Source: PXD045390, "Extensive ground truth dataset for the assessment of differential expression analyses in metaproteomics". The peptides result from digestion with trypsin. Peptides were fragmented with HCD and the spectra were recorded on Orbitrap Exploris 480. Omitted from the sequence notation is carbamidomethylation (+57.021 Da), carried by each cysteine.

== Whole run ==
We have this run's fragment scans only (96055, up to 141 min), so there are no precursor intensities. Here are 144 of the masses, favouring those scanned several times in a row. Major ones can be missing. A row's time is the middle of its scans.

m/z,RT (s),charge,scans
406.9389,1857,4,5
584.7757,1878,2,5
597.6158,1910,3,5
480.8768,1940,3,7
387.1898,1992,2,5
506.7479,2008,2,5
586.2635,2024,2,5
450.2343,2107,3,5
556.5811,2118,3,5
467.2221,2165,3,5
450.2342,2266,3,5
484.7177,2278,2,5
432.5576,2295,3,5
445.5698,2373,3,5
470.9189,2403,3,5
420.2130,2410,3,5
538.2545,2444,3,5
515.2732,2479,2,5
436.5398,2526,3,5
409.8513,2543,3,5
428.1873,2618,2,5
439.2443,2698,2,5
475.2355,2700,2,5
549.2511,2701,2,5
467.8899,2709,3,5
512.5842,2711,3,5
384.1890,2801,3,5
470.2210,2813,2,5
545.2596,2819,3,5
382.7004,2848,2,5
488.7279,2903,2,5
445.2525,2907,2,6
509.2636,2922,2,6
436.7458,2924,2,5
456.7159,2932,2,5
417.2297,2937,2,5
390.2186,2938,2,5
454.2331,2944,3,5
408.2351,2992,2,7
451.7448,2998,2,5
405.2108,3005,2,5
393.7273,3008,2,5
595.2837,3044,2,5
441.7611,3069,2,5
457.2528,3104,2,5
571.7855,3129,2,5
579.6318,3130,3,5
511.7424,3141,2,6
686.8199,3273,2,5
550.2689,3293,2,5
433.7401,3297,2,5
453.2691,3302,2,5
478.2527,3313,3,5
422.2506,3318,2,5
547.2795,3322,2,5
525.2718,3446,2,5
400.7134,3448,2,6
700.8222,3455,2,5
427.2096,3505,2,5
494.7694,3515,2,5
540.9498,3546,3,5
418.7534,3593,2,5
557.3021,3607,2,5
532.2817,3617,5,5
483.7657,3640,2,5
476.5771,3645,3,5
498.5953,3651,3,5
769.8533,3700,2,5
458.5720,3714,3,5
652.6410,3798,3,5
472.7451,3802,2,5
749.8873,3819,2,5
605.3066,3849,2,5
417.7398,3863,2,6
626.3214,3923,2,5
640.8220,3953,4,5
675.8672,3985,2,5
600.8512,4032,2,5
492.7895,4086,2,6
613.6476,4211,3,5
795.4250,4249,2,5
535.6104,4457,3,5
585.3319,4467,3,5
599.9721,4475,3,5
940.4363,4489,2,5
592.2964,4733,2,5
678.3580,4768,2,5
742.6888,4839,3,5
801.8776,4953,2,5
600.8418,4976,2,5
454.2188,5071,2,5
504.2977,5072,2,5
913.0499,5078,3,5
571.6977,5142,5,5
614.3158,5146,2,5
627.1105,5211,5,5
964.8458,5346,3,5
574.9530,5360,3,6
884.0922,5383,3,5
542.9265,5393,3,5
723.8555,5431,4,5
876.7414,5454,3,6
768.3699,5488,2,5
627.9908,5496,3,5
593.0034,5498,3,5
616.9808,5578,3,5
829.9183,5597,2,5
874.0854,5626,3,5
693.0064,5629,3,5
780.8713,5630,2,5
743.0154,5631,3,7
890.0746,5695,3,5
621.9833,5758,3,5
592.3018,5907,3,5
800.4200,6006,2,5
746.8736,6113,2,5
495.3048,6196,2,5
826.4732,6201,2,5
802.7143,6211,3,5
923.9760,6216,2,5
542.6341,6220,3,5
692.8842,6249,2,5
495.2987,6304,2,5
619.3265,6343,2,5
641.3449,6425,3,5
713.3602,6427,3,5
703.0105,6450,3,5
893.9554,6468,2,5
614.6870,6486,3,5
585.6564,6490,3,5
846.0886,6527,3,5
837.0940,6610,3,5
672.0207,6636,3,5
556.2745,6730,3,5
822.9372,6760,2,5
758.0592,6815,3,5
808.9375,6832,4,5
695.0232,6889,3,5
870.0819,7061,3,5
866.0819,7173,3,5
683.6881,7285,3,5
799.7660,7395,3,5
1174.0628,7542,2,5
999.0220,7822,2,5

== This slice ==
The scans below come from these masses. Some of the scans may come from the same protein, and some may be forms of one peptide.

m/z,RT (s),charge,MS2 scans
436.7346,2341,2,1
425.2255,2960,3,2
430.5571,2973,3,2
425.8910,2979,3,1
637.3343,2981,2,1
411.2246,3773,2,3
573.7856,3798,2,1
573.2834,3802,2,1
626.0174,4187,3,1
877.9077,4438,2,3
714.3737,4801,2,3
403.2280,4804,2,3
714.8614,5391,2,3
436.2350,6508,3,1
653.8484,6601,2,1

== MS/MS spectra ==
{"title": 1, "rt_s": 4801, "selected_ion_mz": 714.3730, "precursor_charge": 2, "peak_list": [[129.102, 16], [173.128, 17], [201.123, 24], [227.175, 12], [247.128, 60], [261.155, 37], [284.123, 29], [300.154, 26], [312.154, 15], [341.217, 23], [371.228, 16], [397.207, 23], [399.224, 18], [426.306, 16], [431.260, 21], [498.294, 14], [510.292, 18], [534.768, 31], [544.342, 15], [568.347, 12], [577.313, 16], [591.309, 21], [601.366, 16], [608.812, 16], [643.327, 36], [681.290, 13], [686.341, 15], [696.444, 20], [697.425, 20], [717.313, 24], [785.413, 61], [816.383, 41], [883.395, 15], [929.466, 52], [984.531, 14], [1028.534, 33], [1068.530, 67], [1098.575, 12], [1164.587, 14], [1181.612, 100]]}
Assignments: 247.13 = y2 | 643.33 = y6 | 984.53 = y10 | 1098.58 = y11 | 201.12 = b2 | 686.34 = b7 | 785.41 = b8 | 1068.53 = b11 | 534.77 = b11²⁺ | 1181.61 = b12 | 591.31 = b12²⁺ | 312.15 = b3-H2O | 1164.59 = b12-NH3 | 173.13 = a2 | 227.18 = LL internal | 284.12 = PAD internal | 300.15 = ADL internal | 397.21 = PADL internal | 510.29 = PADLL internal
Leading candidate: LSENGGKVPADLLD (99%)

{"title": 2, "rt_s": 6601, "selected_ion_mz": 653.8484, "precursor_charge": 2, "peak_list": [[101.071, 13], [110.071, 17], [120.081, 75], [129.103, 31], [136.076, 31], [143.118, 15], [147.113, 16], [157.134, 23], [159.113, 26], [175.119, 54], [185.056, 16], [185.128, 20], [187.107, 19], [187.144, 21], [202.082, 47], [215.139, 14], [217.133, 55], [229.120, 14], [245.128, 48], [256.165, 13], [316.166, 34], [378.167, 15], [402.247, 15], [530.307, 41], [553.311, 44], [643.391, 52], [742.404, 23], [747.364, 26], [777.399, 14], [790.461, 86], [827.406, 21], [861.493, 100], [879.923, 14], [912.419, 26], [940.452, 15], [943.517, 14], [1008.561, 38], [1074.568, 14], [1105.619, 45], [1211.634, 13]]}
Assignments: 175.12 = y1 | 402.25 = y3 | 530.31 = y4 | 643.39 = y5 | 790.46 = y6 | 861.49 = y7 | 1008.56 = y8 | 1105.62 = y9 | 553.31 = y9²⁺ | 202.08 = b2 | 777.40 = b7 | 185.06 = b2-NH3 | 217.13 = PF-CO internal | 245.13 = PF internal | 316.17 = PFA internal | 101.07 = imm. Q | 120.08 = imm. F
Leading candidate: SNPFAFLQQVR (99%)

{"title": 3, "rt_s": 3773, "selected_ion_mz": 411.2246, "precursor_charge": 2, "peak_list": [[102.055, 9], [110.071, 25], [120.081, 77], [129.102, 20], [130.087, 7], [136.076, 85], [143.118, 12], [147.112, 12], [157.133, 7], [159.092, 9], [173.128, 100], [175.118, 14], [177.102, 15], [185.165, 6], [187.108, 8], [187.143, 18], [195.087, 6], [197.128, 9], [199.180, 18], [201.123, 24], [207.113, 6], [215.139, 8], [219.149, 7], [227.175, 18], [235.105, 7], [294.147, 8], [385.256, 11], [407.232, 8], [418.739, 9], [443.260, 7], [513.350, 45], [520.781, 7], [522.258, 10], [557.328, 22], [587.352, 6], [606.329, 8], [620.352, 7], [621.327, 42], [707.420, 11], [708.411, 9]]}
Assignments: 147.11 = y1 | 294.15 = y2 | 407.23 = y3 | 522.26 = y4 | 621.33 = y5 | 201.12 = b2 | 129.10 = y1-H2O | 130.09 = y1-NH3 | 557.33 = y5-CH4SO | 173.13 = a2
Leading candidate: SIVDLM[Oxidation]K (98%)

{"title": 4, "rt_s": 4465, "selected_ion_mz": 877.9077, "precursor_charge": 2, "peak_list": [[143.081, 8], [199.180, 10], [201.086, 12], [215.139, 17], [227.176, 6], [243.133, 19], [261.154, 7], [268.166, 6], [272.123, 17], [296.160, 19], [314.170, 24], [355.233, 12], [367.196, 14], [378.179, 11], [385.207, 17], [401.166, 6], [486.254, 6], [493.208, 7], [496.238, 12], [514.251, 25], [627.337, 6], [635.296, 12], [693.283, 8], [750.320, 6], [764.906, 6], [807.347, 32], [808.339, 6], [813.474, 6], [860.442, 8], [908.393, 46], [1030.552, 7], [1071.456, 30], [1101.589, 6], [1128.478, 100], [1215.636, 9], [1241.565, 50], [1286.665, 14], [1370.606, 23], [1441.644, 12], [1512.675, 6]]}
Assignments: 635.30 = y6 | 750.32 = y7 | 807.35 = y8 | 908.39 = y9 | 1071.46 = y10 | 1128.48 = y11 | 1241.57 = y12 | 1370.61 = y13 | 1441.64 = y14 | 1512.68 = y15 | 243.13 = b2 | 314.17 = b3 | 385.21 = b4 | 514.25 = b5 | 627.34 = b6 | 296.16 = b3-H2O | 367.20 = b4-H2O | 496.24 = b5-H2O | 215.14 = a2 | 486.25 = a5 | 143.08 = AA internal | 201.09 = AE internal | 272.12 = AAE internal
Leading candidate: ELAAELGYTGDTNDSAK (99%)
Apparently also in the isolation window: LIAGIANAAVDKAEGVNK [z=2] - 227.18 = b2 | 261.15 = y2 | 355.23 = b4 | 860.44 = y8 | 1030.55 = y10 | 1101.59 = y11 | 1215.64 = y12 | 1286.67 = y13

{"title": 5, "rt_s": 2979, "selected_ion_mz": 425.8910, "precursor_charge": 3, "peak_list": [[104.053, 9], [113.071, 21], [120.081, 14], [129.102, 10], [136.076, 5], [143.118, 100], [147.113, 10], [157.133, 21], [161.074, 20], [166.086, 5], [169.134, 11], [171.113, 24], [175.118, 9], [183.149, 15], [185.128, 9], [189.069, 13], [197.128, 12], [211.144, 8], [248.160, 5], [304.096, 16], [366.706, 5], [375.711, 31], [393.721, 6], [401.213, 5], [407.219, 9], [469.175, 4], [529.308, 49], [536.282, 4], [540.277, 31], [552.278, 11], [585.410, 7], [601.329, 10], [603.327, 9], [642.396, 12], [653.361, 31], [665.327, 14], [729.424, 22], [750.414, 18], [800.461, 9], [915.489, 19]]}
Assignments: 147.11 = y1 | 529.31 = y4 | 642.40 = y5 | 729.42 = y6 | 800.46 = y7 | 915.49 = y8 | 552.28 = y10²⁺ | 171.11 = b2 | 129.10 = y1-H2O | 143.12 = a2 | 161.07 = GM-CO internal | 183.15 = LP-CO internal | 189.07 = GM internal | 211.14 = LP internal | 304.10 = GMD internal | 104.05 = imm. M
Leading candidate: AVGMDASLPERK selected as M+2 (99%)

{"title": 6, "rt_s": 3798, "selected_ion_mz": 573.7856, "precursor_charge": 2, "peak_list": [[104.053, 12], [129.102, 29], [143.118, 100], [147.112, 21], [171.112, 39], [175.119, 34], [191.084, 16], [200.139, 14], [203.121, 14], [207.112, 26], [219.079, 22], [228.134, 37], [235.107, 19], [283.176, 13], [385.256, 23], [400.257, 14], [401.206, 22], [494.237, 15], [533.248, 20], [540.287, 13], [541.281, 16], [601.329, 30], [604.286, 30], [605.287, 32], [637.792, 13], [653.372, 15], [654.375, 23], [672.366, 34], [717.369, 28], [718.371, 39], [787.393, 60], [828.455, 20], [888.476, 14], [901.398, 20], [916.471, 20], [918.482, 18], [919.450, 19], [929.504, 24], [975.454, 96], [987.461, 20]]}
Assignments: 175.12 = y1 | 601.33 = y5 | 672.37 = y6 | 787.39 = y7 | 975.45 = y9 | 171.11 = b2 | 228.13 = b3 | 901.40 = y8-NH3 | 143.12 = a2 | 200.14 = a3 | 104.05 = imm. M
Leading candidate: AVGMDASLPER selected as M+1 (99%)

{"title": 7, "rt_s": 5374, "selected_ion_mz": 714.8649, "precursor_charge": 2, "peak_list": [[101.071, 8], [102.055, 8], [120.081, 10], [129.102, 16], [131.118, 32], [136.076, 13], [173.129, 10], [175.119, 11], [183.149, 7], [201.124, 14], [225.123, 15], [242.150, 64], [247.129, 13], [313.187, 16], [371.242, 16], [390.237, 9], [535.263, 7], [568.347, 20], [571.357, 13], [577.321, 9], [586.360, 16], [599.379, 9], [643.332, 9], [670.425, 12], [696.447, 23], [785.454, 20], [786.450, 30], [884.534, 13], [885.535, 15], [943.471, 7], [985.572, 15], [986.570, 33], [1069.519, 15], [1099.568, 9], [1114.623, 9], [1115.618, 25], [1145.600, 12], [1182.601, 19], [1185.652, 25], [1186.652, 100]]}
Compared with scan 1, this peptide measures about 0.98 Da heavier. The peaks in common include scan 1's b2, y2 and y6. Shifted by that mass, divided by the ion's charge: that scan's b11 to 1069.52, b11²⁺ to 535.26, b12 to 1182.60, y11 to 1099.57.
Assignments: 247.13 = y2 | 643.33 = y6 | 1099.57 = y11 | 201.12 = b2 | 1069.52 = b11 | 535.26 = b11²⁺ | 1182.60 = b12 | 173.13 = a2 | 102.06 = imm. E
Leading candidate: LSEN[Deamidated]GGKVPADLLD (80%); else something unlisted (20%)

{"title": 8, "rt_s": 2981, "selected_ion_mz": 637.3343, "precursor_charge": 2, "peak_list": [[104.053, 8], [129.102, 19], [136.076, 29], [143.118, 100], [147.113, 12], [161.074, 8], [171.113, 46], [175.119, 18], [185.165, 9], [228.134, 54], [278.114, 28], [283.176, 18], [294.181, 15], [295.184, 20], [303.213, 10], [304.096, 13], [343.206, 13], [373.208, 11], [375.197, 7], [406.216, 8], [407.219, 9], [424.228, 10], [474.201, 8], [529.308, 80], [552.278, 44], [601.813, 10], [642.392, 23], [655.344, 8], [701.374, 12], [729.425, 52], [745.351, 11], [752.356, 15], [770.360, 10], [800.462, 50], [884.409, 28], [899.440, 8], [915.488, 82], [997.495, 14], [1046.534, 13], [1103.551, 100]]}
Assignments: 147.11 = y1 | 303.21 = y2 | 529.31 = y4 | 642.39 = y5 | 729.43 = y6 | 800.46 = y7 | 915.49 = y8 | 1046.53 = y9 | 1103.55 = y10 | 552.28 = y10²⁺ | 601.81 = y11²⁺ | 171.11 = b2 | 228.13 = b3 | 474.20 = b5 | 745.35 = b8 | 129.10 = y1-H2O | 143.12 = a2 | 304.10 = GMD internal | 104.05 = imm. M
Leading candidate: AVGMDASLPERK (99%)

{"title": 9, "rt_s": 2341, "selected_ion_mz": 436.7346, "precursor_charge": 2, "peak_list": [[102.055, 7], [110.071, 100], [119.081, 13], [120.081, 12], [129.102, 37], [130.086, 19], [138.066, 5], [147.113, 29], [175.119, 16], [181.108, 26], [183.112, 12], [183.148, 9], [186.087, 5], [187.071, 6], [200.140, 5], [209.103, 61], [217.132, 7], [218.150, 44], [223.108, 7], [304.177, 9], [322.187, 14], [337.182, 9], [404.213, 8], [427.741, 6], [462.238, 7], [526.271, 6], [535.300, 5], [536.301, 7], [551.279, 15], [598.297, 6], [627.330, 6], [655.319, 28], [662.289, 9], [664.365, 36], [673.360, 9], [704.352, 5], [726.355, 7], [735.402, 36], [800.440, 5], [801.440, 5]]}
Assignments: 147.11 = y1 | 218.15 = y2 | 404.21 = y4 | 551.28 = y5 | 664.37 = y6 | 735.40 = y7 | 209.10 = b2 | 322.19 = b3 | 526.27 = b5 | 655.32 = b6 | 726.36 = b7 | 129.10 = y1-H2O | 130.09 = y1-NH3 | 200.14 = y2-H2O | 304.18 = b3-H2O | 181.11 = a2 | 187.07 = GE internal | 102.06 = imm. E | 110.07 = imm. H | 120.08 = imm. F
Leading candidate: HAIFGEAK (99%)

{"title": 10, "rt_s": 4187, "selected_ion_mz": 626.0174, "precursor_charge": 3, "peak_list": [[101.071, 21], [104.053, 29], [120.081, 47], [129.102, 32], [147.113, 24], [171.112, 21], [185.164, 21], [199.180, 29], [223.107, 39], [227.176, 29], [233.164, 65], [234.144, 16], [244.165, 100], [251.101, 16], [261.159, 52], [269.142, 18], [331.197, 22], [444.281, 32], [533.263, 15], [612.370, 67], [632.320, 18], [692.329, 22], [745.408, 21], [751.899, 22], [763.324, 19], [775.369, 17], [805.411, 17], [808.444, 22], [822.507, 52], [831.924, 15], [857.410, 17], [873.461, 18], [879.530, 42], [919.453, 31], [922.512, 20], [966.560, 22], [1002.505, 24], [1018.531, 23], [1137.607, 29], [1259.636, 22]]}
Assignments: 147.11 = y1 | 244.17 = y2 | 1018.53 = y9 | 751.90 = y15²⁺ | 808.44 = y16²⁺ | 261.16 = b2 | 129.10 = y1-H2O | 233.16 = a2 | 120.08 = imm. F
Leading candidate: FLISGGLVAPEHKPADPK (90%)
Apparently also in the isolation window: SYEQLVDAAEK [z=2] - 251.10 = b2 | 632.32 = y6 | 745.41 = y7 | 873.46 = y8 | 1002.51 = y9

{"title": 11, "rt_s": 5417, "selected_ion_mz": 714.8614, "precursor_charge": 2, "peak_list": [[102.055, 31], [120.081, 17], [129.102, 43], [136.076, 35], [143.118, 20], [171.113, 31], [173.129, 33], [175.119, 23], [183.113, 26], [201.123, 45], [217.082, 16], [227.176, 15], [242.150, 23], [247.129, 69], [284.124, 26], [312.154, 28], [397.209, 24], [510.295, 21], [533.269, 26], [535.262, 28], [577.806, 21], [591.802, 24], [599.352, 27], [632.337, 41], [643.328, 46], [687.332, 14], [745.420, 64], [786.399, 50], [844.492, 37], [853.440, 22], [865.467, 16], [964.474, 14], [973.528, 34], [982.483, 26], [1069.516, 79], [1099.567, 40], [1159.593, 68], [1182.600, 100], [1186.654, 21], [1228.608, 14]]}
Relative to scan 1, the neutral mass is about 0.98 Da heavier. The peaks in common include that scan's b2, y2 and y6. Moved by the same mass, divided by the ion's charge: that scan's b7 to 687.33, b8 to 786.40, b11 to 1069.52, b11²⁺ to 535.26, b12 to 1182.60.
Assignments: 247.13 = y2 | 643.33 = y6 | 1099.57 = y11 | 1228.61 = y12 | 201.12 = b2 | 687.33 = b7 | 786.40 = b8 | 1069.52 = b11 | 535.26 = b11²⁺ | 1182.60 = b12 | 591.80 = b12²⁺ | 183.11 = b2-H2O | 312.15 = b3-H2O | 173.13 = a2 | 217.08 = SE internal | 227.18 = LL internal | 284.12 = PAD internal | 397.21 = PADL internal | 510.30 = PADLL internal | 102.06 = imm. E
Leading candidate: LSEN[Deamidated]GGKVPADLLD (85%); else something unlisted (15%)

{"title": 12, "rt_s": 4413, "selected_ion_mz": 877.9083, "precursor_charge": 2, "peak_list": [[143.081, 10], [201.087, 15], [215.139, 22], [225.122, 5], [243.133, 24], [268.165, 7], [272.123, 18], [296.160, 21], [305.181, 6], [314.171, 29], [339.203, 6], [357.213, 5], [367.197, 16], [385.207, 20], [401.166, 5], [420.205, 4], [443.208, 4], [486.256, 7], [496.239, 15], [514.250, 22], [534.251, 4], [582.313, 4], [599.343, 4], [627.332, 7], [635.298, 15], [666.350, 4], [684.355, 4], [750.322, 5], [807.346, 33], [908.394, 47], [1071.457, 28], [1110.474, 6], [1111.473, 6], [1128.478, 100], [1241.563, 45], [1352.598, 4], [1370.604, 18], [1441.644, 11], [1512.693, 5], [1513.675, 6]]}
Same precursor as scan 4. The peaks in common include that scan's y7, y8, y9, y10, y11, y12, y13 and y14.
Assignments: 305.18 = y3 | 420.21 = y4 | 534.25 = y5 | 635.30 = y6 | 750.32 = y7 | 807.35 = y8 | 908.39 = y9 | 1071.46 = y10 | 1128.48 = y11 | 1241.56 = y12 | 1370.60 = y13 | 1441.64 = y14 | 243.13 = b2 | 314.17 = b3 | 385.21 = b4 | 514.25 = b5 | 627.33 = b6 | 684.36 = b7 | 1110.47 = y11-H2O | 1352.60 = y13-H2O | 225.12 = b2-H2O | 296.16 = b3-H2O | 367.20 = b4-H2O | 496.24 = b5-H2O | 666.35 = b7-H2O | 215.14 = a2 | 357.21 = a4 | 486.26 = a5 | 599.34 = a6 | 143.08 = AA internal | 201.09 = AE internal | 272.12 = AAE internal | 1111.47 = y11-H2O iso1
Leading candidate: ELAAELGYTGDTNDSAK (99%)

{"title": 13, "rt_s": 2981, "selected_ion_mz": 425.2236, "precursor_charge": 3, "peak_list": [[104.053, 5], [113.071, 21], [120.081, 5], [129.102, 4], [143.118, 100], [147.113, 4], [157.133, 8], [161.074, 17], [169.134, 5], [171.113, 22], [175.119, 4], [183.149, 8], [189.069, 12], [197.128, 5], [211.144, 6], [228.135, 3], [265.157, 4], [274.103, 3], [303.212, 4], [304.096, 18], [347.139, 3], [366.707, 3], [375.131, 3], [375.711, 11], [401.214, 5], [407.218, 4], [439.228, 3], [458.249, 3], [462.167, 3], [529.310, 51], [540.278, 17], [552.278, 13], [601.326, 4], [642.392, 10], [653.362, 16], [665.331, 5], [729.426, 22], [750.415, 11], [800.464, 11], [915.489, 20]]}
The same neutral mass as scan 8, at another charge and at about the same time. Shared peaks include scan 8's y1, y2, y4, y5, y6, y7, y8 and y10²⁺.
Assignments: 147.11 = y1 | 303.21 = y2 | 529.31 = y4 | 265.16 = y4²⁺ | 642.39 = y5 | 729.43 = y6 | 800.46 = y7 | 915.49 = y8 | 458.25 = y8²⁺ | 552.28 = y10²⁺ | 171.11 = b2 | 228.14 = b3 | 129.10 = y1-H2O | 143.12 = a2 | 161.07 = GM-CO internal | 183.15 = LP-CO internal | 189.07 = GM internal | 211.14 = LP internal | 274.10 = DAS internal | 304.10 = GMD internal | 375.13 = GMDA internal | 104.05 = imm. M
Leading candidate: AVGMDASLPERK (99%)
Apparently also in the isolation window: VPLTTYR [z=2] - 175.12 = y1 | 197.13 = b2 | 439.23 = y3 | 540.28 = y4 | 653.36 = y5 | 750.42 = y6

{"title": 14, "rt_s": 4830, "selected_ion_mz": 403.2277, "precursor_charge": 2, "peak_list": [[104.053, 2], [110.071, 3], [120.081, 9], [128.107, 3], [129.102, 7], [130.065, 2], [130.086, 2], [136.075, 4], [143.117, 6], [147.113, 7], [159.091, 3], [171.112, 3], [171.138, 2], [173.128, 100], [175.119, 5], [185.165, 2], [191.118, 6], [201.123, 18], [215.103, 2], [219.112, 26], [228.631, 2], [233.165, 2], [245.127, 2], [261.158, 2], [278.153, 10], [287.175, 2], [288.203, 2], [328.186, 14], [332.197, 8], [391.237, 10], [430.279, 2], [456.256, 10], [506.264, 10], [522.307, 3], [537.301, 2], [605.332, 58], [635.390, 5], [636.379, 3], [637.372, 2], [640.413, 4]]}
Compared with scan 3, the neutral mass is about 15.99 Da lighter. The peaks in common include scan 3's b2 and y1. Moved by the same mass: that scan's y2 to 278.15, y3 to 391.24, y4 to 506.26, y5 to 605.33.
Assignments: 147.11 = y1 | 278.15 = y2 | 391.24 = y3 | 506.26 = y4 | 605.33 = y5 | 201.12 = b2 | 129.10 = y1-H2O | 130.09 = y1-NH3 | 173.13 = a2 | 215.10 = VD internal | 328.19 = IVD internal | 104.05 = imm. M
Leading candidate: SIVDLMK (98%)

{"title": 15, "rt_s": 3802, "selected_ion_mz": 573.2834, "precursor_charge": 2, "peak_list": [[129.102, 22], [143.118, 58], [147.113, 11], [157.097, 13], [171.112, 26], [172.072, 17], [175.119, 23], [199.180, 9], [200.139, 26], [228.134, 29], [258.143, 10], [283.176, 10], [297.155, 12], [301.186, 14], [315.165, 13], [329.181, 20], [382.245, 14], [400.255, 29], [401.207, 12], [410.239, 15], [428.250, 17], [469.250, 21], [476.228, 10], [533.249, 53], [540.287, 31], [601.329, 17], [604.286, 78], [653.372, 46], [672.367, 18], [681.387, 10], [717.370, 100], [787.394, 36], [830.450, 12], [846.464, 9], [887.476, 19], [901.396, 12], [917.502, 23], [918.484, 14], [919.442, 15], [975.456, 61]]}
Relative to scan 13, this peptide measures about 128.10 Da lighter. Recurring here: that scan's b2 and b3. Shifted by that mass: scan 13's y2 to 175.12 (y1 here), y6 to 601.33 (y5 here), y7 to 672.37 (y6 here), y8 to 787.39 (y7 here).
Assignments: 175.12 = y1 | 601.33 = y5 | 672.37 = y6 | 787.39 = y7 | 975.46 = y9 | 171.11 = b2 | 228.13 = b3 | 143.12 = a2 | 200.14 = a3
Leading candidate: AVGMDASLPER (99%)
Apparently also in the isolation window: VGTGIIAGGPM[Oxidation]R [z=2] - 157.10 = b2 | 258.14 = b3 | 315.17 = b4 | 428.25 = b5 | 476.23 = y4 | 533.25 = y5 | 604.29 = y6 | 717.37 = y7 | 830.45 = y8 | 887.48 = y9

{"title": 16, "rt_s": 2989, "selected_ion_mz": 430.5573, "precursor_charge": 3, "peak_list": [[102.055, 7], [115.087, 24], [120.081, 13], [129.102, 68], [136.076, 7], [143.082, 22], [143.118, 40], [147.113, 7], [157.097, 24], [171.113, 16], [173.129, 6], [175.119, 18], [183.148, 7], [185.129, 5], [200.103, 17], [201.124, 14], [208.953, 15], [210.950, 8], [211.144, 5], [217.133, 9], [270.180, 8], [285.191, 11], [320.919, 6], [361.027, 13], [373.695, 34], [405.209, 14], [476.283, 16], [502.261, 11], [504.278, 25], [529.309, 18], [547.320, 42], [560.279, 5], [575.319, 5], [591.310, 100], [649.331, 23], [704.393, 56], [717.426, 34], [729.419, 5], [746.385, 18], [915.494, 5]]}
Compared with scan 8, the neutral mass is about 16.00 Da heavier. The peaks in common include scan 8's b2, y1, y4, y6 and y8. Shifted by that mass, divided by the ion's charge: scan 8's y10²⁺ to 560.28.
Assignments: 147.11 = y1 | 529.31 = y4 | 729.42 = y6 | 915.49 = y8 | 560.28 = y10²⁺ | 171.11 = b2 | 129.10 = y1-H2O | 143.12 = a2 | 102.06 = imm. E
Leading candidate: AVGM[Oxidation]DASLPERK (90%)
Apparently also in the isolation window: GVISVTER [z=2] - 157.10 = b2 | 175.12 = y1 | 270.18 = b3 | 405.21 = y3 | 504.28 = y4 | 591.31 = y5 | 704.39 = y6

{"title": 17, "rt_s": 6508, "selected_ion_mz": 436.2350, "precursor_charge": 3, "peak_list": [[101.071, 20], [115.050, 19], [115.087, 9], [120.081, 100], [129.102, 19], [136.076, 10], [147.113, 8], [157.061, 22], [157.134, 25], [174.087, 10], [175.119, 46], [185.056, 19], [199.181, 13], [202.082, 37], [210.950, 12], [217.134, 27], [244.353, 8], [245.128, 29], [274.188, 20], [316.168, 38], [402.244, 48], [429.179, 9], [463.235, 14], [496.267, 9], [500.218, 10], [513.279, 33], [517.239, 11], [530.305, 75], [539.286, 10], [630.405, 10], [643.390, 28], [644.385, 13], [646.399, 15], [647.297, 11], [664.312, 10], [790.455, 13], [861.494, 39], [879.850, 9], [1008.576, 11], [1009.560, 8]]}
Same neutral mass as scan 2, at another charge, but 2 min earlier. The peaks in common include scan 2's b2, y1, y3, y4, y5, y6, y7 and y8.
Assignments: 175.12 = y1 | 274.19 = y2 | 402.24 = y3 | 530.31 = y4 | 643.39 = y5 | 790.46 = y6 | 861.49 = y7 | 1008.58 = y8 | 202.08 = b2 | 517.24 = b5 | 664.31 = b6 | 513.28 = y4-NH3 | 496.27 = y8-NH3²⁺ | 185.06 = b2-NH3 | 429.18 = b4-NH3 | 500.22 = b5-NH3 | 174.09 = a2 | 217.13 = PF-CO internal | 245.13 = PF internal | 316.17 = PFA internal | 463.24 = PFAF internal | 101.07 = imm. Q | 120.08 = imm. F
Leading candidate: SNPFAFLQQVR (99%)

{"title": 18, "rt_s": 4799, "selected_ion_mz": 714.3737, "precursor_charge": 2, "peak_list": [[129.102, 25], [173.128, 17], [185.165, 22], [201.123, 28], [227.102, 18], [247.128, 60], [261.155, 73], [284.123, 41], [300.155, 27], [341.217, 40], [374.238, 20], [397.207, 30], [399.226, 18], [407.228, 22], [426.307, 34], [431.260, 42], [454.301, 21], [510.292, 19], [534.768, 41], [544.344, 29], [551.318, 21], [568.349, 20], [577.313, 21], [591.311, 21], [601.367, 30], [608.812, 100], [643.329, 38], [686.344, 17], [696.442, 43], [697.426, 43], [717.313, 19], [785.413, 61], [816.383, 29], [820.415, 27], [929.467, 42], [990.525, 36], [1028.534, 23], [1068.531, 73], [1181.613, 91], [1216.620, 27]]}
Same precursor as scan 1 and at about the same time. Shared peaks include that scan's b7, b8, b11, b11²⁺, b12, b12²⁺, y2 and y6.
Assignments: 247.13 = y2 | 643.33 = y6 | 201.12 = b2 | 686.34 = b7 | 785.41 = b8 | 1068.53 = b11 | 534.77 = b11²⁺ | 1181.61 = b12 | 591.31 = b12²⁺ | 173.13 = a2 | 284.12 = PAD internal | 300.16 = ADL internal | 397.21 = PADL internal | 510.29 = PADLL internal
Leading candidate: LSENGGKVPADLLD (90%)
Apparently also in the isolation window: LVPEGIEGQVPYK [z=2] - 407.23 = y3 | 820.42 = y7 | 990.53 = y9 | 1216.62 = y11

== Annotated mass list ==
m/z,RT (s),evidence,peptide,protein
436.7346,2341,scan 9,HAIFGEAK,DUF3597 domain-containing protein (Q1MH76)
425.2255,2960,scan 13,AVGMDASLPERK,DUF3597 domain-containing protein (Q1MH76)
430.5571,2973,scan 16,AVGM[Oxidation]DASLPERK,DUF3597 domain-containing protein (Q1MH76)
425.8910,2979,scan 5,AVGMDASLPERK selected as M+2,DUF3597 domain-containing protein (Q1MH76)
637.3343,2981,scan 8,AVGMDASLPERK,DUF3597 domain-containing protein (Q1MH76)
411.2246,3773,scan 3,SIVDLM[Oxidation]K,DUF3597 domain-containing protein (Q1MH76)
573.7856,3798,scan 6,AVGMDASLPER selected as M+1,DUF3597 domain-containing protein (Q1MH76)
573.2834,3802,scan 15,AVGMDASLPER,DUF3597 domain-containing protein (Q1MH76)
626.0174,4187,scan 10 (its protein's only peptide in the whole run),FLISGGLVAPEHKPADPK,DUF502 domain-containing protein (Q1MGP6) (rests on one peptide)
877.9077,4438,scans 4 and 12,ELAAELGYTGDTNDSAK,DUF3597 domain-containing protein (Q1MH76)
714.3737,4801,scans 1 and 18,LSENGGKVPADLLD,DUF3597 domain-containing protein (Q1MH76)
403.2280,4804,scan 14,SIVDLMK,DUF3597 domain-containing protein (Q1MH76)
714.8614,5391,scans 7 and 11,LSEN[Deamidated]GGKVPADLLD,DUF3597 domain-containing protein (Q1MH76)
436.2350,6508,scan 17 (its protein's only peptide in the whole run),SNPFAFLQQVR,secE (rests on one peptide)
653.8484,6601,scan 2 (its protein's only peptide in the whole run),SNPFAFLQQVR,secE (rests on one peptide)

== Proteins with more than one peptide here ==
- Scans 1, 3, 4, 5, 6, 8, 9, 11, 12, 13, 14, 15, 16 and 18: 6 peptides of DUF3597 domain-containing protein (RL2199, Q1MH76, Rhizobium johnstonii). These scans cover residues 9-16, 88-123 and 136-149 of its 149 residues. Scan 7 may belong here too.